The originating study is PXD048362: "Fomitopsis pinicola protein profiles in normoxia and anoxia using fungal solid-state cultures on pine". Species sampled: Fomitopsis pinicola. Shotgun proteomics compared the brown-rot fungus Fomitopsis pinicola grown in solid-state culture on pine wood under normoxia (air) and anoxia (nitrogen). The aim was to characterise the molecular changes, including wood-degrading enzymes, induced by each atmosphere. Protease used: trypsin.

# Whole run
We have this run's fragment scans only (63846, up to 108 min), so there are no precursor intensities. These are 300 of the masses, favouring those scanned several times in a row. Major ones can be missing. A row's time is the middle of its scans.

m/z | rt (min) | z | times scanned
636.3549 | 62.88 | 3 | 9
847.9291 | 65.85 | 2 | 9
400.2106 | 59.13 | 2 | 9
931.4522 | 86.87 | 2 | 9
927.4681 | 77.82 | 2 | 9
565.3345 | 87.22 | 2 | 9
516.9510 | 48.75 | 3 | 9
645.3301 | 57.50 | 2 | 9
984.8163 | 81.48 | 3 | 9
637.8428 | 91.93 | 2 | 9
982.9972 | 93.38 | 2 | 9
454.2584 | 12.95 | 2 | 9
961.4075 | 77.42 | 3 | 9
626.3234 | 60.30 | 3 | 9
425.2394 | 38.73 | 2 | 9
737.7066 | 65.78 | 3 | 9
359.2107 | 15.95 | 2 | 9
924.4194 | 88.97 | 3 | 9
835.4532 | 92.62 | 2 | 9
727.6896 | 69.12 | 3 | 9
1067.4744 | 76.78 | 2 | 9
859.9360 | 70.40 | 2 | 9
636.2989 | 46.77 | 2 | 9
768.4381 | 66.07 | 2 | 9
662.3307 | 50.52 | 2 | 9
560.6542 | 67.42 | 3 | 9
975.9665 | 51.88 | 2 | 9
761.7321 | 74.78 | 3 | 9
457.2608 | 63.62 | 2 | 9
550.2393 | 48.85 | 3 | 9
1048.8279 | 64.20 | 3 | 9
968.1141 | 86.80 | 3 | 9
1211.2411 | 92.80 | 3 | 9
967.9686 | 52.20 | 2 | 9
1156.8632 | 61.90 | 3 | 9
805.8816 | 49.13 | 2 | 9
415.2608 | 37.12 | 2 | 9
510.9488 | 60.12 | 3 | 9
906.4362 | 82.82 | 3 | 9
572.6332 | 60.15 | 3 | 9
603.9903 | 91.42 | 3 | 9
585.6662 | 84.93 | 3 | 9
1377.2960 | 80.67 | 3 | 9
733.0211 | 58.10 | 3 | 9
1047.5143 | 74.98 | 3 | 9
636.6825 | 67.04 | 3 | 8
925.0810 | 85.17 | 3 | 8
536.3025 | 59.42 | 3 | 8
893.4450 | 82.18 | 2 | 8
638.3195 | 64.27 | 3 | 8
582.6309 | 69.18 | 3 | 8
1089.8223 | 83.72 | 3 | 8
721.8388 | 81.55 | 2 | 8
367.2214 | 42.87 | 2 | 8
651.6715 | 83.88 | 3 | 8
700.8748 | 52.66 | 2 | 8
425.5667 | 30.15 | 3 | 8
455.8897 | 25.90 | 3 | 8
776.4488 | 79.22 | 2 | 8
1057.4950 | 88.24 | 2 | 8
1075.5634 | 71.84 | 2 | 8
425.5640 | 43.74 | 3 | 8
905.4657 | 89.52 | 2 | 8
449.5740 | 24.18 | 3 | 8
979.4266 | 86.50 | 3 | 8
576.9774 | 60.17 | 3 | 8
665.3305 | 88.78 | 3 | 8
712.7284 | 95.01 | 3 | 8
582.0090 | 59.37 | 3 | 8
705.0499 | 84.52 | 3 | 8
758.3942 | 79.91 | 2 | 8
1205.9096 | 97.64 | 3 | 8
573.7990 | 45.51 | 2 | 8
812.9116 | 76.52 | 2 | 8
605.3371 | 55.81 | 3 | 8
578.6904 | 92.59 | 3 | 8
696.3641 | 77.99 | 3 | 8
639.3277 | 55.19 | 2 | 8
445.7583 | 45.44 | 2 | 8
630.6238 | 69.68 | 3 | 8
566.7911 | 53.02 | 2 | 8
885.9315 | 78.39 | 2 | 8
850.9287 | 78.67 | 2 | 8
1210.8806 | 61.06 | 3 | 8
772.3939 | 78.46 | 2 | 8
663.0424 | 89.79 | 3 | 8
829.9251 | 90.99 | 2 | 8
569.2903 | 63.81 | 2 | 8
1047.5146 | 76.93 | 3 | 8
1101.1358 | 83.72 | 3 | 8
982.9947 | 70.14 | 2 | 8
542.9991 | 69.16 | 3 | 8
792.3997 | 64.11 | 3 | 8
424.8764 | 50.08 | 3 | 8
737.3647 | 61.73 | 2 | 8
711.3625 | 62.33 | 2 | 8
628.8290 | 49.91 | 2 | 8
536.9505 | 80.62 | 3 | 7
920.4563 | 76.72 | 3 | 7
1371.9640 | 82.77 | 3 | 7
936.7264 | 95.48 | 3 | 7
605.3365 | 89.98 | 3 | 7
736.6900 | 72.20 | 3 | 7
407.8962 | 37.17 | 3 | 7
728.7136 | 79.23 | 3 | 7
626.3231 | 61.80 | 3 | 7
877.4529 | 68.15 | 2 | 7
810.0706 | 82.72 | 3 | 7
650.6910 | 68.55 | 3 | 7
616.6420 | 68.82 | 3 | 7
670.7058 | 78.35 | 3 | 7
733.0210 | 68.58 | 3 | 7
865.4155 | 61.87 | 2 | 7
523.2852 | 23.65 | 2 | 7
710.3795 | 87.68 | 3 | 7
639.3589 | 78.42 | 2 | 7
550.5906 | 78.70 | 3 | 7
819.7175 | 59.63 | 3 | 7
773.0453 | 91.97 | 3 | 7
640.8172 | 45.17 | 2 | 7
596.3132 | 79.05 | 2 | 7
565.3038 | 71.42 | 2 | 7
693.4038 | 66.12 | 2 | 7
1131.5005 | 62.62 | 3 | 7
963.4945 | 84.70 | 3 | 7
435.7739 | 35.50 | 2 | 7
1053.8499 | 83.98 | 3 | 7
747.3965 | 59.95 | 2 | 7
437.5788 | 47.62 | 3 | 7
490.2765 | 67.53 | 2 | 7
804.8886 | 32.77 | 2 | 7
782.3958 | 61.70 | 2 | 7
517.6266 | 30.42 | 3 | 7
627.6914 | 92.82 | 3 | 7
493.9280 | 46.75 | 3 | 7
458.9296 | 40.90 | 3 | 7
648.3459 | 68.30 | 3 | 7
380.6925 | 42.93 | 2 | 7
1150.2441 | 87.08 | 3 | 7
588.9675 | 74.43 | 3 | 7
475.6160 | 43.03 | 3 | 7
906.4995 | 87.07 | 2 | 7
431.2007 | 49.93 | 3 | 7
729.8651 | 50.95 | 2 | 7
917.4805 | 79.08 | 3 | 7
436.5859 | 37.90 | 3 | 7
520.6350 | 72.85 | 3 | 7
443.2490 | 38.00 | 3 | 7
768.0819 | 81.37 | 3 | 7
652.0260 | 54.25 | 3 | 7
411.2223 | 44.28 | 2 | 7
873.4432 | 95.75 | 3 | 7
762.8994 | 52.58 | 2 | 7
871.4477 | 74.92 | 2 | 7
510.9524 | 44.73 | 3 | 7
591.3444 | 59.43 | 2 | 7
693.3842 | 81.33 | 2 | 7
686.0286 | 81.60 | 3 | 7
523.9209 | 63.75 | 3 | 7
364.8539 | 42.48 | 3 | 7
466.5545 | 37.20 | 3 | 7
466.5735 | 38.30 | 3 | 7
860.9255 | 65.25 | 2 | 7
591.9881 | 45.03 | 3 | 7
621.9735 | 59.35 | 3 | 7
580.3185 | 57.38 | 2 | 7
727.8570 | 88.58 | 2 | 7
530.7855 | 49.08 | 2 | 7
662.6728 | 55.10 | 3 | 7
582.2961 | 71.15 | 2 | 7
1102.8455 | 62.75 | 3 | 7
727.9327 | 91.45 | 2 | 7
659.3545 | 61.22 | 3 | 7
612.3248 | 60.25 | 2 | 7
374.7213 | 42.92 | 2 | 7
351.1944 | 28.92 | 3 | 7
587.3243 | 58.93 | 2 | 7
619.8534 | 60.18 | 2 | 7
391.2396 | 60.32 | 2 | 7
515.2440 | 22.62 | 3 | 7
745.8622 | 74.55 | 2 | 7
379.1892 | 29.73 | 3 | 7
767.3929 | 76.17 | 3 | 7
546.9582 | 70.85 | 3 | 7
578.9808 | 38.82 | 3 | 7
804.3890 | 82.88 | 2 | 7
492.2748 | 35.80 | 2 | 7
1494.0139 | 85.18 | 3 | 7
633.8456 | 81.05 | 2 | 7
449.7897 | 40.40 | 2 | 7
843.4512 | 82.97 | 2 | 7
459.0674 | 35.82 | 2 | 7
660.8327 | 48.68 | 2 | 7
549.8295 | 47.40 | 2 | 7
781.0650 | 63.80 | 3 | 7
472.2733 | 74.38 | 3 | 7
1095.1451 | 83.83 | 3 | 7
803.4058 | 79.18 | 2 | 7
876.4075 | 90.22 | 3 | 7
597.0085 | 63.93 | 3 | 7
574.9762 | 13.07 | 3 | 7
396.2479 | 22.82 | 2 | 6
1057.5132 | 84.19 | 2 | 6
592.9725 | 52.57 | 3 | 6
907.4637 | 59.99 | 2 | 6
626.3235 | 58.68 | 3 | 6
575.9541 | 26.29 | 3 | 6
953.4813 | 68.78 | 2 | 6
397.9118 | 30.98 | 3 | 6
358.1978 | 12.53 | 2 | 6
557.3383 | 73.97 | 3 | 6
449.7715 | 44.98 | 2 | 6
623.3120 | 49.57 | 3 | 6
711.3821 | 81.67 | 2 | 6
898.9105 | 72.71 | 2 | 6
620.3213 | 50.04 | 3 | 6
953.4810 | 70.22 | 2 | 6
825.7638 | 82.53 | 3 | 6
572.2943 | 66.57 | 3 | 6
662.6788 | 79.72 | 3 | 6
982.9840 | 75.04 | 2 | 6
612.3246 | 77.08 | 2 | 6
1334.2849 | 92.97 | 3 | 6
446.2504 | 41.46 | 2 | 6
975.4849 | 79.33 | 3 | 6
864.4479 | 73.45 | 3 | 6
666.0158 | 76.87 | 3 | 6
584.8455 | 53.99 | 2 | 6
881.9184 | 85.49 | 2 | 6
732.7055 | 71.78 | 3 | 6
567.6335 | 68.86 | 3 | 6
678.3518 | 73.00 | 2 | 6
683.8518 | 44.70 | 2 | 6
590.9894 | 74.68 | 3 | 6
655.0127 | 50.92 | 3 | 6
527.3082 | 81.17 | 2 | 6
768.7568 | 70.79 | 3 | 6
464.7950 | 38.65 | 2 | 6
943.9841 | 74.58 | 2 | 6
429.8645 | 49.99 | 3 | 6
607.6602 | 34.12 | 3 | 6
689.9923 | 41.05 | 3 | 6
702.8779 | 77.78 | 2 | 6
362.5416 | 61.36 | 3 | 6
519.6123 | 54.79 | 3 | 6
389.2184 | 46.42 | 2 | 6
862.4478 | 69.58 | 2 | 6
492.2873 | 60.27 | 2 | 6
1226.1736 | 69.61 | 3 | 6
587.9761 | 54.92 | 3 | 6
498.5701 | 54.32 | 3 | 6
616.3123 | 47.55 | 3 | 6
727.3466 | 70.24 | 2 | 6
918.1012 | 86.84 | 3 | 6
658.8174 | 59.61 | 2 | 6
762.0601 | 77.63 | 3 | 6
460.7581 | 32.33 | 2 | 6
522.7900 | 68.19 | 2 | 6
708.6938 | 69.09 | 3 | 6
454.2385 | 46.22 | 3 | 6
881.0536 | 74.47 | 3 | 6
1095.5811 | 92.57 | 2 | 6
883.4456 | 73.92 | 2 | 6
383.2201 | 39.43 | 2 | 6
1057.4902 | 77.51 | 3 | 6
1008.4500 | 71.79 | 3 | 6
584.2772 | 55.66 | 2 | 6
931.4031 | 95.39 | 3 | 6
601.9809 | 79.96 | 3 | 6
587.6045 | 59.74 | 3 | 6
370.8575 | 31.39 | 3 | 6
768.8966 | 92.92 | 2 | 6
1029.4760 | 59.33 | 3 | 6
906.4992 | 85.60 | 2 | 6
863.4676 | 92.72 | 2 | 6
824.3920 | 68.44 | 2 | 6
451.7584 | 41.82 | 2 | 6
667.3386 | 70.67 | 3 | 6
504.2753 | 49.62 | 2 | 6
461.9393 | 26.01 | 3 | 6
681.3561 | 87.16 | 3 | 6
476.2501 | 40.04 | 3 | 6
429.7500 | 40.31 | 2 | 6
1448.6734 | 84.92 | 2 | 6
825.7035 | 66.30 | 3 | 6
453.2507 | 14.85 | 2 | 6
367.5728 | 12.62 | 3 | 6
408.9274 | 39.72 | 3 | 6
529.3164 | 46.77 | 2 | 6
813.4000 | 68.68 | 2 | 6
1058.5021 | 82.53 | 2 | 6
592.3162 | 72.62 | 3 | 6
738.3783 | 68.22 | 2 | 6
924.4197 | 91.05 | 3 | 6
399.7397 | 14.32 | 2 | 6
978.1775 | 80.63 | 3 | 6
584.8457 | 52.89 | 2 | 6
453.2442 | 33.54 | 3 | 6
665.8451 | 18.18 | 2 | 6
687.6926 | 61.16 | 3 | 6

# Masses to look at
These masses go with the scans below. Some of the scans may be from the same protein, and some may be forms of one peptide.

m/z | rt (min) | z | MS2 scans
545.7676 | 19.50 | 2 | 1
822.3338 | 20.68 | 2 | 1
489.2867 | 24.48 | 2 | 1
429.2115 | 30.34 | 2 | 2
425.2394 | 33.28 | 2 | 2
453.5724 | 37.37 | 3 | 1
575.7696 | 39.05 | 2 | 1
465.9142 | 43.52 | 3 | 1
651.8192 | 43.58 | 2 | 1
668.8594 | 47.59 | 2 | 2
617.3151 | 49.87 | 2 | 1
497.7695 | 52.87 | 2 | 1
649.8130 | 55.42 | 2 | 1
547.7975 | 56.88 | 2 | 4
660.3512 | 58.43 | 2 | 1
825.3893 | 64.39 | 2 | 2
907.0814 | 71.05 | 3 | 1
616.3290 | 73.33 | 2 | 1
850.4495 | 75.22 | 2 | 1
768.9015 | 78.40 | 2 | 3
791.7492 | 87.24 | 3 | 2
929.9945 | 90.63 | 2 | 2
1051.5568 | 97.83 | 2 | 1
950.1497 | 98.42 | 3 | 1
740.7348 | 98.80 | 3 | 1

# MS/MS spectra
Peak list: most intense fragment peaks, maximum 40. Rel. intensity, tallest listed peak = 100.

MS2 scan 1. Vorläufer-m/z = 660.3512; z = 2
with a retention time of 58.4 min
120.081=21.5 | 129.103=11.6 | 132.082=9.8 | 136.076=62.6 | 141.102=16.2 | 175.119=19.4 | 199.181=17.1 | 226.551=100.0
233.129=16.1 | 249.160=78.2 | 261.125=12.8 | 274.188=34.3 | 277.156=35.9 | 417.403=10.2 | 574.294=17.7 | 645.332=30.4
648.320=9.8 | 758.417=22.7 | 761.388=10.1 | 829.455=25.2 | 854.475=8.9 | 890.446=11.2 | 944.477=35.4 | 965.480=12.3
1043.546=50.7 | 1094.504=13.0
Match: YIVDALAGQDVR (confidence 99%)
Protein: Tetrapyrrole biosynthesis uroporphyrinogen III synthase (FOMPIDRAFT_161116, S8E257, Fomitopsis schrenkii)
Interpreted peaks: 136.076 imm Y, 175.119 y1, 249.160 a2, 274.188 y2, 277.156 b2, 574.294 y5, 645.332 y6, 758.417 y7, 829.455 y8, 944.477 y9, 1043.546 y10

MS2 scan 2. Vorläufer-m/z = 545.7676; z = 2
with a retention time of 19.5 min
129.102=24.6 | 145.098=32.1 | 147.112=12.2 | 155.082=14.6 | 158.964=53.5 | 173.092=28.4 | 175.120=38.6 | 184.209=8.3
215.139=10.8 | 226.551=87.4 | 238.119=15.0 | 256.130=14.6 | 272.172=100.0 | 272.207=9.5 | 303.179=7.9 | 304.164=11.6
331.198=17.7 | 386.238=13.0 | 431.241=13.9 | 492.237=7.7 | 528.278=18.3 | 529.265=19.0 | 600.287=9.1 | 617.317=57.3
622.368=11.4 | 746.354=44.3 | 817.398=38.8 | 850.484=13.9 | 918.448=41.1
Match: ATTAEWQQR (confidence 99%)
Protein: Alpha-amylase (FOMPIDRAFT_144421, S8DMF8, Fomitopsis schrenkii)
Interpreted peaks: 145.098 a2, 155.082 b2-H2O, 173.092 b2, 175.120 y1, 256.130 b3-H2O, 303.179 y2, 431.241 y3, 600.287 y4-NH3, 617.317 y4, 746.354 y5, 817.398 y6, 918.448 y7

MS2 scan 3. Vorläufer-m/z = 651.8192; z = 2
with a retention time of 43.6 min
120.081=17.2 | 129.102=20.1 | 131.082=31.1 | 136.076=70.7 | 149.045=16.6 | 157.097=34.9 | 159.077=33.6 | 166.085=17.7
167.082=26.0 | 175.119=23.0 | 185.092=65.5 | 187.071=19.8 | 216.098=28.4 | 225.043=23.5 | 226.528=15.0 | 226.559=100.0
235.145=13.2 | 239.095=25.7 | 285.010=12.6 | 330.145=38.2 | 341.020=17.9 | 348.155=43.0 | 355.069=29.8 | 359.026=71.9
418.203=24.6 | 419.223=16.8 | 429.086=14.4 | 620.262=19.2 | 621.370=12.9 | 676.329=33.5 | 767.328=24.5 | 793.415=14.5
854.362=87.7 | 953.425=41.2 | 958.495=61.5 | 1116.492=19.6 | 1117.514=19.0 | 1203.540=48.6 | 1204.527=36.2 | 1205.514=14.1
Match: SAGEPGKPGAIGDF (confidence 65%) or none of these (confidence 35%)
Protein: CobW/HypB/UreG nucleotide-binding domain-containing protein (FOMPIDRAFT_1031339, S8E0C4, Fomitopsis schrenkii), if the peptide is right
Interpreted peaks: 120.081 imm F, 131.082 a2, 159.077 b2, 166.085 y1, 216.098 b3, 418.203 b10-NH3++, 676.329 y7, 958.495 y10

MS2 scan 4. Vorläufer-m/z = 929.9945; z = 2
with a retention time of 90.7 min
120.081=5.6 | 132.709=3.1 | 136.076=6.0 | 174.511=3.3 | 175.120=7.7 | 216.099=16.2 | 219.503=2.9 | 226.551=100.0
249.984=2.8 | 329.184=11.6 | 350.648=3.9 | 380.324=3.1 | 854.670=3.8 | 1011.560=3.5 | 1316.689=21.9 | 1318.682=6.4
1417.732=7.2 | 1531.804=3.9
Match: SQLLTPEWNGFAVLQR (confidence 90%)
Protein: NADH-ubiquinone oxidoreductase 78 kDa subunit, mitochondrial (FOMPIDRAFT_161048, S8F480, Fomitopsis schrenkii)
Interpreted peaks: 120.081 imm F, 175.120 y1, 216.099 b2, 329.184 b3, 1316.689 y11, 1417.732 y12

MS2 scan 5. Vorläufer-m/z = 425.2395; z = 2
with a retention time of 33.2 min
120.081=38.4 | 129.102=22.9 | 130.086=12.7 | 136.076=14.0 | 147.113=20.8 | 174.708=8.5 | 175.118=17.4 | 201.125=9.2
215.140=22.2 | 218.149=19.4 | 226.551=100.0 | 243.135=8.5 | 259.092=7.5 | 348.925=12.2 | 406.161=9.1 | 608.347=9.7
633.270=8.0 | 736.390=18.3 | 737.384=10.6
Match: IEEFIAK (confidence 95%)
Protein: Uncharacterized protein (DAEQUDRAFT_768233, A0A165MWC7, Daedalea quercina)
Interpreted peaks: 120.081 imm F, 129.102 y1-H2O, 130.086 y1-NH3, 147.113 y1, 201.125 y2-NH3, 215.140 a2, 218.149 y2, 243.135 b2, 259.092 int. EE, 406.161 int. EEF, 736.390 y6

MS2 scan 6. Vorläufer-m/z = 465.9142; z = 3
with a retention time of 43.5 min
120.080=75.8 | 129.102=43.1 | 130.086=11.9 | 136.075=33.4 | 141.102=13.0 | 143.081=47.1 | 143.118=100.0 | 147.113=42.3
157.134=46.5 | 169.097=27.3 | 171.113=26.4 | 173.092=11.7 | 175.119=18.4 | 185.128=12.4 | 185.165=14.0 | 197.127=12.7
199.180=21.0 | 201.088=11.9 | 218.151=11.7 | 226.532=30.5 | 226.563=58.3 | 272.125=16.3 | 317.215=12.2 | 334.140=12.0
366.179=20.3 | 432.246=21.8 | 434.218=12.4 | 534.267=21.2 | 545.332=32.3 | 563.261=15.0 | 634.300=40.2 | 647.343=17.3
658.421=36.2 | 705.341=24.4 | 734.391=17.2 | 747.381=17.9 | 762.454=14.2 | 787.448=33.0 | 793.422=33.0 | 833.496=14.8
Match: AVADFVAGKGDFAK (confidence 90%)
Protein: NADH-ubiquinone oxidoreductase 78 kDa subunit, mitochondrial (FOMPIDRAFT_161048, S8F480, Fomitopsis schrenkii)
Interpreted peaks: 120.080 imm F, 129.102 y1-H2O, 130.086 y1-NH3, 143.118 a2, 147.113 y1, 171.113 b2, 218.151 y2, 334.140 int. ADF, 647.343 y6-H2O, 793.422 y8
Probably mixed in: IHDPALLAEQMR, charge 3, m/z 465.25; its peaks: 175.119 y1, 366.179 b3, 434.218 y3, 534.267 b5, 563.261 y4, 634.300 y5, 747.381 y6

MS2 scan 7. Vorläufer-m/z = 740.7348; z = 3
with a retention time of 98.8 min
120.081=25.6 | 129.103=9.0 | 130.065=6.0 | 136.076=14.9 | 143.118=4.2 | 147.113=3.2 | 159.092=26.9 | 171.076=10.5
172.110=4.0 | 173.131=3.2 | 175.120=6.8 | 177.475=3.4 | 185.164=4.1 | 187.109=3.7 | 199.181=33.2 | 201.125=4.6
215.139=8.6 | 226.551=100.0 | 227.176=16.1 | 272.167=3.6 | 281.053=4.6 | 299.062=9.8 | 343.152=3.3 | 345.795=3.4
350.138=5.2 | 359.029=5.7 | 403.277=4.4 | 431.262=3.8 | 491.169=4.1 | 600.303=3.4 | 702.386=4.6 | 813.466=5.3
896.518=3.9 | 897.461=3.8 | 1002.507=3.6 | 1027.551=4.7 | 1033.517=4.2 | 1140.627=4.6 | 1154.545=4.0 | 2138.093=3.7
Match: ELADYIIYVIDVAGGDKIPR (confidence 70%) or none of these (confidence 30%)
Protein: CobW/HypB/UreG nucleotide-binding domain-containing protein (FOMPIDRAFT_1031339, S8E0C4, Fomitopsis schrenkii), if the peptide is right
Interpreted peaks: 136.076 imm Y, 175.120 y1, 215.139 a2, 272.167 y2, 813.466 y8, 896.518 y16++, 1027.551 y10, 1140.627 y11

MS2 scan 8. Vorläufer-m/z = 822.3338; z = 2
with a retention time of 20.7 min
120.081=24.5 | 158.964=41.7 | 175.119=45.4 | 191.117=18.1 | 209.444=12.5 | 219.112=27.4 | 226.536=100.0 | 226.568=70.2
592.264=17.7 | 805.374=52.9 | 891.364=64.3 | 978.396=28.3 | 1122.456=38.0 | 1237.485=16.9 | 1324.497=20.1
Match: FATSDGSSPAC(+57.02)DTGDR (confidence 90%)
Protein: Alpha-amylase (FOMPIDRAFT_144421, S8DMF8, Fomitopsis schrenkii)
Interpreted peaks: 120.081 imm F, 175.119 y1, 191.117 a2, 219.112 b2, 891.364 y8, 978.396 y9, 1122.456 y11, 1237.485 y12, 1324.497 y13

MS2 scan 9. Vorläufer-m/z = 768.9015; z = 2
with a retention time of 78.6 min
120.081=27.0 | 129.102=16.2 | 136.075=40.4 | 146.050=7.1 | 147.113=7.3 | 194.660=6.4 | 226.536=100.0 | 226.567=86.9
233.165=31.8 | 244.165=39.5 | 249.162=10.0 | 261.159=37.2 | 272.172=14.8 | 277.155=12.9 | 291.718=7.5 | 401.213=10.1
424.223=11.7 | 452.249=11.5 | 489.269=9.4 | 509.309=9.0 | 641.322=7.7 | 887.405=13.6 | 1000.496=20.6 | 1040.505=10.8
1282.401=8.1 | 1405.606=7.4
Match: FIYLLNADEVDPK (confidence 99%)
Protein: NADH-ubiquinone oxidoreductase 78 kDa subunit, mitochondrial (FOMPIDRAFT_161048, S8F480, Fomitopsis schrenkii)
Interpreted peaks: 120.081 imm F, 129.102 y1-H2O, 136.075 imm Y, 147.113 y1, 233.165 a2, 244.165 y2, 249.162 int. IY-CO, 261.159 b2, 277.155 int. IY, 424.223 b3, 887.405 y8, 1000.496 y9

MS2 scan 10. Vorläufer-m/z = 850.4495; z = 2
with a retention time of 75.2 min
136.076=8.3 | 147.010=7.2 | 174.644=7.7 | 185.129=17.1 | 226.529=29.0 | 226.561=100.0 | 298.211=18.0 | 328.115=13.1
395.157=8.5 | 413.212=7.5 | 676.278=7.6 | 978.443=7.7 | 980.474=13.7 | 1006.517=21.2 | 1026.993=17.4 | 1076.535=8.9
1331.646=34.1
Match: IALAPNNPSAWNYLR (confidence 90%)
Protein: Protein farnesyltransferase/geranylgeranyltransferase type-1 subunit alpha (FOMPIDRAFT_1029409, S8FV12, Fomitopsis schrenkii)
Interpreted peaks: 136.076 imm Y, 185.129 b2, 298.211 b3, 1006.517 y8, 1331.646 y11

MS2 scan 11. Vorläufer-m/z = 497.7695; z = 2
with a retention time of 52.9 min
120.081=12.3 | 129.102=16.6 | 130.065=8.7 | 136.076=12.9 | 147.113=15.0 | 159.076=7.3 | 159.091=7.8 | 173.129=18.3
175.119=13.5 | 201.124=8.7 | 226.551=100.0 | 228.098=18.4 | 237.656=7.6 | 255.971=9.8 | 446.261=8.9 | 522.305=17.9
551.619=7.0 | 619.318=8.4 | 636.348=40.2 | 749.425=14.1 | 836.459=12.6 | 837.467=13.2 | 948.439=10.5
Match: GTSLNFLSR (confidence 99%)
Protein: Uncharacterized protein (DAEQUDRAFT_808918, A0A165T5R7, Daedalea quercina)
Interpreted peaks: 120.081 imm F, 159.076 b2, 175.119 y1, 228.098 b3-H2O, 522.305 y4, 619.318 y5-NH3, 636.348 y5, 749.425 y6, 836.459 y7, 837.467 y7 iso1

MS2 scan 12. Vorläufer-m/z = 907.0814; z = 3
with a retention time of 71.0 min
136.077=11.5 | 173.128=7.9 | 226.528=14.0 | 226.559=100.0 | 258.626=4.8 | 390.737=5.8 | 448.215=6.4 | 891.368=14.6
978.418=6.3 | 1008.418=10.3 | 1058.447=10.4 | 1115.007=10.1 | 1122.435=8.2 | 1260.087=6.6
Match: SIYQLVTDRFATSDGSSPAC(+57.02)DTGDR (confidence 60%) or none of these (confidence 40%)
Protein: Alpha-amylase (FOMPIDRAFT_144421, S8DMF8, Fomitopsis schrenkii), if the peptide is right
Interpreted peaks: 136.077 imm Y, 173.128 a2, 448.215 y4, 891.368 y8, 1008.418 y19++, 1122.435 y11

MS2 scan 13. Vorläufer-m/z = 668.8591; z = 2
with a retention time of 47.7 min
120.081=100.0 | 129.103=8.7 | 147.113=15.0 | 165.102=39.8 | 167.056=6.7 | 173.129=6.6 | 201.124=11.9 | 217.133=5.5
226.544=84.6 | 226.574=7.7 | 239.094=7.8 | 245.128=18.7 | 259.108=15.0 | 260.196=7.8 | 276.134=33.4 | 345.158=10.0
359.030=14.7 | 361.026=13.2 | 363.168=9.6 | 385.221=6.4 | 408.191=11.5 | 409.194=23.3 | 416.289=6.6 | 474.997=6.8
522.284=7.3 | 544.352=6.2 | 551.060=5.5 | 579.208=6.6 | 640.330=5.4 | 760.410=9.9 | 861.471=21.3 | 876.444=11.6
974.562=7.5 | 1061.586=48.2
Match: FQSITTDQGLVK (confidence 99%)
Protein: Alpha-amylase (FOMPIDRAFT_144421, S8DMF8, Fomitopsis schrenkii)
Interpreted peaks: 120.081 imm F, 129.103 y1-H2O, 147.113 y1, 173.129 int. SI-CO, 201.124 int. SI, 259.108 b2-NH3, 276.134 b2, 345.158 b3-H2O, 363.168 b3, 416.289 y4, 522.284 y10-H2O++, 544.352 y5, 760.410 y7, 861.471 y8, 974.562 y9, 1061.586 y10

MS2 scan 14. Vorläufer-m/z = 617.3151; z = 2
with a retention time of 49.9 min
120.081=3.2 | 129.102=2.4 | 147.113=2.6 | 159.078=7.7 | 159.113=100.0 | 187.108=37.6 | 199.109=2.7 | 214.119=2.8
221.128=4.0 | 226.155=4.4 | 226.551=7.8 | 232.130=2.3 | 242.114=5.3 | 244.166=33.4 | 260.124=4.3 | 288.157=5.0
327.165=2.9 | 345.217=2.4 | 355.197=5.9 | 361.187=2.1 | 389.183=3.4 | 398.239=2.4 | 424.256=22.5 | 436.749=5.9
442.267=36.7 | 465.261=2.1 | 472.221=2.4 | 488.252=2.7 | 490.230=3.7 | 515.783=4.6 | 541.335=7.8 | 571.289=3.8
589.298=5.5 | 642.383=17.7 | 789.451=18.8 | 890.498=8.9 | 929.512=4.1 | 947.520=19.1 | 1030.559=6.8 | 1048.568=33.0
Match: no confident match

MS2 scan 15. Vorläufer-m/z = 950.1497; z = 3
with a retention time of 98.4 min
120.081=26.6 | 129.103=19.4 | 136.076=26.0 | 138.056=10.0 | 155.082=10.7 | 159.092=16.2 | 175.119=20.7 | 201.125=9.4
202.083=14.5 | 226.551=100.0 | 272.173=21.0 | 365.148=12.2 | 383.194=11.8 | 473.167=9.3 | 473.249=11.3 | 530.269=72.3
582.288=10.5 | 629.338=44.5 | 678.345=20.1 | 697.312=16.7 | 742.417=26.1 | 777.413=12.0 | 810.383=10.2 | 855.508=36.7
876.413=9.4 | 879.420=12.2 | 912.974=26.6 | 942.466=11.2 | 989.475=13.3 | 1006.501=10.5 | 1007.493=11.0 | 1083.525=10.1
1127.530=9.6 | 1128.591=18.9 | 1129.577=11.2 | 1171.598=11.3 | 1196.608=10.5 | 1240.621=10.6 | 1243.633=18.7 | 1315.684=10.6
Match: SNYLFNATIPGVEQADC(+57.02)ILLVGSNPR (confidence 90%)
Protein: NADH-ubiquinone oxidoreductase 78 kDa subunit, mitochondrial (FOMPIDRAFT_161048, S8F480, Fomitopsis schrenkii)
Interpreted peaks: 120.081 imm F, 136.076 imm Y, 155.082 int. PG, 175.119 y1, 202.083 b2, 272.173 y2, 365.148 b3, 383.194 int. PGVE, 473.249 y4, 530.269 y5, 582.288 int. PGVEQA, 629.338 y6, 742.417 y7, 810.383 b7, 855.508 y8, 912.974 y17++, 1006.501 b9-H2O, 1007.493 b9-NH3, 1243.633 y11, 1315.684 y24-NH3++

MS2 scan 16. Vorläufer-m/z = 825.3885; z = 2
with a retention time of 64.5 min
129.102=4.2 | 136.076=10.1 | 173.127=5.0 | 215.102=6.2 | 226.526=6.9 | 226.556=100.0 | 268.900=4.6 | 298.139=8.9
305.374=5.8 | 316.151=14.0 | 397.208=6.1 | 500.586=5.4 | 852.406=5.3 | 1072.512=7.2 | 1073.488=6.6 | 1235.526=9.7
Match: VDTVYGYDYLGADAK (confidence 90%)
Protein: NADH-ubiquinone oxidoreductase 78 kDa subunit, mitochondrial (FOMPIDRAFT_161048, S8F480, Fomitopsis schrenkii)
Interpreted peaks: 129.102 y1-H2O, 136.076 imm Y, 215.102 b2, 298.139 b3-H2O, 316.151 b3, 397.208 b4-H2O, 852.406 y8, 1072.512 y10

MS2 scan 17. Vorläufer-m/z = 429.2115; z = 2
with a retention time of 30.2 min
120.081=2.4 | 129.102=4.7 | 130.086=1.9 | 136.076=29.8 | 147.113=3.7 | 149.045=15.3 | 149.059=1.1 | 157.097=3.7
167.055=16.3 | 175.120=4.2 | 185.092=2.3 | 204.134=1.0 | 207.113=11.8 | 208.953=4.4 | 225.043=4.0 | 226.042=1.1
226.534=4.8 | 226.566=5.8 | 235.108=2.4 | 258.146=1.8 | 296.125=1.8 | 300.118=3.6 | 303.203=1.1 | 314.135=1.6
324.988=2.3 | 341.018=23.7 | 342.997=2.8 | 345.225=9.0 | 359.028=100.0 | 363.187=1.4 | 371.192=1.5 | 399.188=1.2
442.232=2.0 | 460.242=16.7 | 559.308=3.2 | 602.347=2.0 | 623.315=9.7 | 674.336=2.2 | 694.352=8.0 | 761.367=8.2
Match: YAYDGLR (confidence 98%)
Protein: NADH-ubiquinone oxidoreductase 78 kDa subunit, mitochondrial (FOMPIDRAFT_161048, S8F480, Fomitopsis schrenkii)
Interpreted peaks: 136.076 imm Y, 175.120 y1, 207.113 a2, 235.108 b2, 345.225 y3, 623.315 y5, 694.352 y6

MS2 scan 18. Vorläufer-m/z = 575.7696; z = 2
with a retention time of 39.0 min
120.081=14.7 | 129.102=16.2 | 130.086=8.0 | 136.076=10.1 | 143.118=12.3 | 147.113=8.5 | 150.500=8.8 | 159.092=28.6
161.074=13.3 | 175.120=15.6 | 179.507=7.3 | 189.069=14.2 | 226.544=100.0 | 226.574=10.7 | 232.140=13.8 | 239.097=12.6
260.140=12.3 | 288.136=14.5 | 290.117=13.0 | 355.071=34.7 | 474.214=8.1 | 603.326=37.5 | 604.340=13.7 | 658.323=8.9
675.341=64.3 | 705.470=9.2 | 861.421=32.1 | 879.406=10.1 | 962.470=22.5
Match: GMTWVNTEGR (confidence 99%)
Protein: NADH-ubiquinone oxidoreductase 78 kDa subunit, mitochondrial (FOMPIDRAFT_161048, S8F480, Fomitopsis schrenkii)
Interpreted peaks: 159.092 imm W, 161.074 a2, 175.120 y1, 189.069 b2, 232.140 y2, 290.117 b3, 658.323 y6-NH3, 675.341 y6, 861.421 y7, 962.470 y8

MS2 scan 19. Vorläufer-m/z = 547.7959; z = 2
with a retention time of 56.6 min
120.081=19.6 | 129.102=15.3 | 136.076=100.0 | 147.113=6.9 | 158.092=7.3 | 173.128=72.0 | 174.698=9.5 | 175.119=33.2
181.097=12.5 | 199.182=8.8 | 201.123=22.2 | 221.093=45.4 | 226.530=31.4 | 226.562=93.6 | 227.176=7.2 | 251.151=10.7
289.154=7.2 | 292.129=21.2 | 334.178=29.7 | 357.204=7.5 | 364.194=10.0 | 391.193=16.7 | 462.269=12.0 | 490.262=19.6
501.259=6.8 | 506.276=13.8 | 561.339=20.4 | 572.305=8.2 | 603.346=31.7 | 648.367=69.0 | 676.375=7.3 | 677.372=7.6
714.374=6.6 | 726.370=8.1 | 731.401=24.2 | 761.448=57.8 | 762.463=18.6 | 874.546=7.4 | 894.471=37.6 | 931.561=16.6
Match: SIYQLVTDR (confidence 99%)
Protein: Alpha-amylase (FOMPIDRAFT_144421, S8DMF8, Fomitopsis schrenkii)
Interpreted peaks: 136.076 imm Y, 158.092 y1-NH3, 173.128 a2, 175.119 y1, 201.123 b2, 292.129 int. YQ, 357.204 y6-H2O++, 391.193 y3, 490.262 y4, 603.346 y5, 714.374 y6-NH3, 731.401 y6, 894.471 y7
Probably mixed in: YGLLSVSTVR, charge 2, m/z 547.81; its peaks: 221.093 b2, 334.178 b3, 462.269 y4, 561.339 y5, 648.367 y6, 761.448 y7, 931.561 y9

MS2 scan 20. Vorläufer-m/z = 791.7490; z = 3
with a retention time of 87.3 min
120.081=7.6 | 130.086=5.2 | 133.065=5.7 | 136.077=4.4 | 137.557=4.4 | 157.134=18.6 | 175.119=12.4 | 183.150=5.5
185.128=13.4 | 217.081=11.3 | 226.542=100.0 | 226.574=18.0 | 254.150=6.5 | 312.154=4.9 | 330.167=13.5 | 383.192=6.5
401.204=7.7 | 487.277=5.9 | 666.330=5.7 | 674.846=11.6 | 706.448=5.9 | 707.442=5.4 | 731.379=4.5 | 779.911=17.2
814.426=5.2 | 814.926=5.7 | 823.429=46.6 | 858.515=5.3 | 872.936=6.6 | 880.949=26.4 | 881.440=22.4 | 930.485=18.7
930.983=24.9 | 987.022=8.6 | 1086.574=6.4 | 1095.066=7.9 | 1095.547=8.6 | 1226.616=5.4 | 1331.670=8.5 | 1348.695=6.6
Match: ALSELVDSPLPYDDVLSLRDR (confidence 99%)
Protein: NADH-ubiquinone oxidoreductase 78 kDa subunit, mitochondrial (FOMPIDRAFT_161048, S8F480, Fomitopsis schrenkii)
Interpreted peaks: 136.077 imm Y, 157.134 a2, 175.119 y1, 185.128 b2, 217.081 int. SE, 254.150 b3-H2O, 312.154 int. LSE-H2O, 330.167 int. LSE, 383.192 b4-H2O, 401.204 b4, 487.277 y8++, 666.330 y11-NH3++, 674.846 y11++, 731.379 y12++, 779.911 y13++, 814.426 y14-H2O++, 814.926 y14-NH3++, 823.429 y14++, 858.515 y7, 880.949 y15++, 930.485 y16++, 930.983 y16++ iso1, 987.022 y17++, 1095.066 y19++, 1331.670 y11-NH3, 1348.695 y11

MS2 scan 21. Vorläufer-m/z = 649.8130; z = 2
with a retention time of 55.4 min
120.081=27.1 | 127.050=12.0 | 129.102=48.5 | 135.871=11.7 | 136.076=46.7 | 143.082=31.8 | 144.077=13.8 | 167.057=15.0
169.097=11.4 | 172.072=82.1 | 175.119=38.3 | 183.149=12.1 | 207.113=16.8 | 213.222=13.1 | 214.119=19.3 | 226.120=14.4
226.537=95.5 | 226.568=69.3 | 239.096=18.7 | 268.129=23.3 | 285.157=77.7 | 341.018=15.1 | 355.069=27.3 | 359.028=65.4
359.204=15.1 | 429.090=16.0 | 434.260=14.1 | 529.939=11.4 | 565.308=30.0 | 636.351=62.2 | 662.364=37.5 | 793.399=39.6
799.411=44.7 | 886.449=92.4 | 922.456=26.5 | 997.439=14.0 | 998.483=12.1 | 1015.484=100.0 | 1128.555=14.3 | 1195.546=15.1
Match: AAAYEMGFVPSR (confidence 99%)
Protein: NADH-ubiquinone oxidoreductase 78 kDa subunit, mitochondrial (FOMPIDRAFT_161048, S8F480, Fomitopsis schrenkii)
Interpreted peaks: 120.081 imm F, 136.076 imm Y, 143.082 b2, 175.119 y1, 214.119 b3, 359.204 y3, 662.364 y6, 793.399 y7, 922.456 y8
Probably mixed in: NGLESYAYNLR, charge 2, m/z 650.32; its peaks: 172.072 b2, 285.157 b3, 565.308 y4, 636.351 y5, 799.411 y6, 886.449 y7, 1015.484 y8

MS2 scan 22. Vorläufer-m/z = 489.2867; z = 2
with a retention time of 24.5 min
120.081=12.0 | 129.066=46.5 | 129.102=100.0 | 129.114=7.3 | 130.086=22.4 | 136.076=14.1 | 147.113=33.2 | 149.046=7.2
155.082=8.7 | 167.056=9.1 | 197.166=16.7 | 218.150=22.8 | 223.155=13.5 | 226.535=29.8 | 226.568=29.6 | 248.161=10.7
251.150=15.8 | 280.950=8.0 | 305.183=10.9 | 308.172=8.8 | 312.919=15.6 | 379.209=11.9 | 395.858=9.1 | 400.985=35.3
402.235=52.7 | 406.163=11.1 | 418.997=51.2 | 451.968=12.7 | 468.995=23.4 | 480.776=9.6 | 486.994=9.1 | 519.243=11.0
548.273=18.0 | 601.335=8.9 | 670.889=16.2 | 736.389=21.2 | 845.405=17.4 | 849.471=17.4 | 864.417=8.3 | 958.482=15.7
Compared with scan 5, this peptide measures about 128.09 Da heavier. The peaks in common include scan 5's y1, y2 and y6.
Match: KIEEFIAK (confidence 99%)
Protein: Uncharacterized protein (DAEQUDRAFT_768233, A0A165MWC7, Daedalea quercina)
Interpreted peaks: 120.081 imm F, 129.102 y1-H2O, 130.086 y1-NH3, 147.113 y1, 218.150 y2, 480.776 precursor-NH3++, 736.389 y6, 849.471 y7
Probably mixed in: GAAGIHIEDQAPGTK, charge 3, m/z 488.92; its peaks: 129.066 b2, 248.161 y2, 305.183 y3, 402.235 y4, 601.335 y6, 845.405 y8, 864.417 b9, 958.482 y9

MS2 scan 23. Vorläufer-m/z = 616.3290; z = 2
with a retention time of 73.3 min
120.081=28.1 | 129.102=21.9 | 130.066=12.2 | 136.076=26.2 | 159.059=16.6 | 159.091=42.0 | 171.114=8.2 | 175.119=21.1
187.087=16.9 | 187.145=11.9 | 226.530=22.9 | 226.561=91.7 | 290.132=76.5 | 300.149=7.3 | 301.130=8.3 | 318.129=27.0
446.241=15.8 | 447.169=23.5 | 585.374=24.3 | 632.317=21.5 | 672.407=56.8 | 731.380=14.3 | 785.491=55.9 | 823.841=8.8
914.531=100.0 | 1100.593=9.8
Match: MWEISPTLVR (confidence 99%)
Protein: NADH-ubiquinone oxidoreductase 78 kDa subunit, mitochondrial (FOMPIDRAFT_161048, S8F480, Fomitopsis schrenkii)
Interpreted peaks: 159.091 imm W, 175.119 y1, 290.132 a2, 318.129 b2, 447.169 b3, 585.374 y5, 672.407 y6, 785.491 y7, 914.531 y8

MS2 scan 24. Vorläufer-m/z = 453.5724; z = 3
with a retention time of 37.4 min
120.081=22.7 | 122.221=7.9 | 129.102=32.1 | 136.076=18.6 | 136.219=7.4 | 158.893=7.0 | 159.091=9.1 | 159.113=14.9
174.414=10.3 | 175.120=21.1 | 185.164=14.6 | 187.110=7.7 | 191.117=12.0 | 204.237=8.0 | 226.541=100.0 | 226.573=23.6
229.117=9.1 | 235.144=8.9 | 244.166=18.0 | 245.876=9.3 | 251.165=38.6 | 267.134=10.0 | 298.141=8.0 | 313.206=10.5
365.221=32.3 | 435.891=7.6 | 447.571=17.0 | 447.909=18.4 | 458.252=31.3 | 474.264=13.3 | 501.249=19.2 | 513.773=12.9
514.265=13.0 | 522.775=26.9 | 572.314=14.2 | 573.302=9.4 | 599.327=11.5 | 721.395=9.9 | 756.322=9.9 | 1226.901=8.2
Match: AAQSVGQALAETGR (confidence 40%) or none of these (confidence 60%)
Protein: Cytokinin riboside 5'-monophosphate phosphoribohydrolase (FOMPIDRAFT_1042461, S8E596, Fomitopsis schrenkii), if the peptide is right
Interpreted peaks: 175.120 y1, 267.134 y5++, 447.571 precursor-H2O+++, 447.909 precursor-H2O+++ iso1, 514.265 b6

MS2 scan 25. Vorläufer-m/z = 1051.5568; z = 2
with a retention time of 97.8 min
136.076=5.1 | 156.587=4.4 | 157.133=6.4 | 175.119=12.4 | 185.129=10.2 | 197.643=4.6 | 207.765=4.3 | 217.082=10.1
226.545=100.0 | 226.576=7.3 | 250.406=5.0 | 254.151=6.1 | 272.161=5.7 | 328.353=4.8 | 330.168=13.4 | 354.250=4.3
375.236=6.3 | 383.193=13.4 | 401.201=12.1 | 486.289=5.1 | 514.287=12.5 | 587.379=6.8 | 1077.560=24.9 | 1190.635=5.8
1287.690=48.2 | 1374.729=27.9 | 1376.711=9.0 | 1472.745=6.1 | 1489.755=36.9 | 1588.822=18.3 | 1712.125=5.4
Against scan 20, this peptide measures about 271.13 Da lighter. Shared peaks include that scan's b2, b4 and y1. Moved by the same mass: scan 20's y11 to 1077.560 (y9 here).
Match: ALSELVDSPLPYDDVLSLR (confidence 99%)
Protein: NADH-ubiquinone oxidoreductase 78 kDa subunit, mitochondrial (FOMPIDRAFT_161048, S8F480, Fomitopsis schrenkii)
Interpreted peaks: 136.076 imm Y, 157.133 a2, 175.119 y1, 185.129 b2, 217.082 int. SE, 254.151 b3-H2O, 272.161 b3, 330.168 int. LSE, 375.236 y3, 383.193 b4-H2O, 401.201 b4, 486.289 a5, 514.287 b5, 1077.560 y9, 1190.635 y10, 1287.690 y11, 1374.729 y12, 1489.755 y13, 1588.822 y14

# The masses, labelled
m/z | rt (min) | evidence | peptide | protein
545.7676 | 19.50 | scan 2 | ATTAEWQQR | Alpha-amylase (S8DMF8)
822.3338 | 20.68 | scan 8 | FATSDGSSPAC(+57.02)DTGDR | Alpha-amylase (S8DMF8)
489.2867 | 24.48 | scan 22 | KIEEFIAK | Uncharacterized protein (A0A165MWC7)
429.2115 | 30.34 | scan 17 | YAYDGLR | NADH-ubiquinone oxidoreductase 78 kDa subunit, mitochondrial (S8F480)
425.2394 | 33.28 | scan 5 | IEEFIAK | Uncharacterized protein (A0A165MWC7)
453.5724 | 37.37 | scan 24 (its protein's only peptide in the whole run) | AAQSVGQALAETGR (only a guess) | Cytokinin riboside 5'-monophosphate phosphoribohydrolase (S8E596), if the peptide is right (rests on one peptide)
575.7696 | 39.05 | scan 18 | GMTWVNTEGR | NADH-ubiquinone oxidoreductase 78 kDa subunit, mitochondrial (S8F480)
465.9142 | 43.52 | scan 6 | AVADFVAGKGDFAK | NADH-ubiquinone oxidoreductase 78 kDa subunit, mitochondrial (S8F480)
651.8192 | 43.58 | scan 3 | SAGEPGKPGAIGDF (uncertain) | CobW/HypB/UreG nucleotide-binding domain-containing protein (S8E0C4), if the peptide is right
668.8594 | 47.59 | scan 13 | FQSITTDQGLVK | Alpha-amylase (S8DMF8)
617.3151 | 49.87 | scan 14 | unlabelled | -
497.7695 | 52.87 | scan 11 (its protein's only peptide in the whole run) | GTSLNFLSR | Uncharacterized protein (A0A165T5R7) (rests on one peptide)
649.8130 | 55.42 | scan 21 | AAAYEMGFVPSR | NADH-ubiquinone oxidoreductase 78 kDa subunit, mitochondrial (S8F480)
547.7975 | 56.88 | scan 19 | SIYQLVTDR | Alpha-amylase (S8DMF8)
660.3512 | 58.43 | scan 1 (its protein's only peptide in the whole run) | YIVDALAGQDVR | Tetrapyrrole biosynthesis uroporphyrinogen III synthase (S8E257) (rests on one peptide)
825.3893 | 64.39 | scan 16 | VDTVYGYDYLGADAK | NADH-ubiquinone oxidoreductase 78 kDa subunit, mitochondrial (S8F480)
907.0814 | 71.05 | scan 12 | SIYQLVTDRFATSDGSSPAC(+57.02)DTGDR (uncertain) | Alpha-amylase (S8DMF8), if the peptide is right
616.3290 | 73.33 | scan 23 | MWEISPTLVR | NADH-ubiquinone oxidoreductase 78 kDa subunit, mitochondrial (S8F480)
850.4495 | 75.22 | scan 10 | IALAPNNPSAWNYLR | Protein farnesyltransferase/geranylgeranyltransferase type-1 subunit alpha (S8FV12)
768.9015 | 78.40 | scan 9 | FIYLLNADEVDPK | NADH-ubiquinone oxidoreductase 78 kDa subunit, mitochondrial (S8F480)
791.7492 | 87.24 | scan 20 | ALSELVDSPLPYDDVLSLRDR | NADH-ubiquinone oxidoreductase 78 kDa subunit, mitochondrial (S8F480)
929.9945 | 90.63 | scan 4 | SQLLTPEWNGFAVLQR | NADH-ubiquinone oxidoreductase 78 kDa subunit, mitochondrial (S8F480)
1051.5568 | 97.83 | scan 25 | ALSELVDSPLPYDDVLSLR | NADH-ubiquinone oxidoreductase 78 kDa subunit, mitochondrial (S8F480)
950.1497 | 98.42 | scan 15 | SNYLFNATIPGVEQADC(+57.02)ILLVGSNPR | NADH-ubiquinone oxidoreductase 78 kDa subunit, mitochondrial (S8F480)
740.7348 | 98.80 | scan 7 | ELADYIIYVIDVAGGDKIPR (uncertain) | CobW/HypB/UreG nucleotide-binding domain-containing protein (S8E0C4), if the peptide is right

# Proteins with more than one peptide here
- Scans 2, 8, 13 and 19: 4 peptides of Alpha-amylase (FOMPIDRAFT_144421, S8DMF8, Fomitopsis schrenkii). These scans cover residues 18-51 and 316-327 of its 593 residues. Scan 12 may belong here too.
- Scans 4, 6, 9, 15, 16, 17, 18, 20, 21, 23 and 25: 11 peptides of NADH-ubiquinone oxidoreductase 78 kDa subunit, mitochondrial (FOMPIDRAFT_161048, S8F480, Fomitopsis schrenkii). These scans cover residues 302-308, 396-421, 449-477, 515-530, 535-546, 555-567, 602-611 and 634-664 of its 744 residues.
- Scans 5 and 22: 2 peptides of Uncharacterized protein (DAEQUDRAFT_768233, A0A165MWC7, Daedalea quercina). These scans cover residues 146-153 of its 384 residues.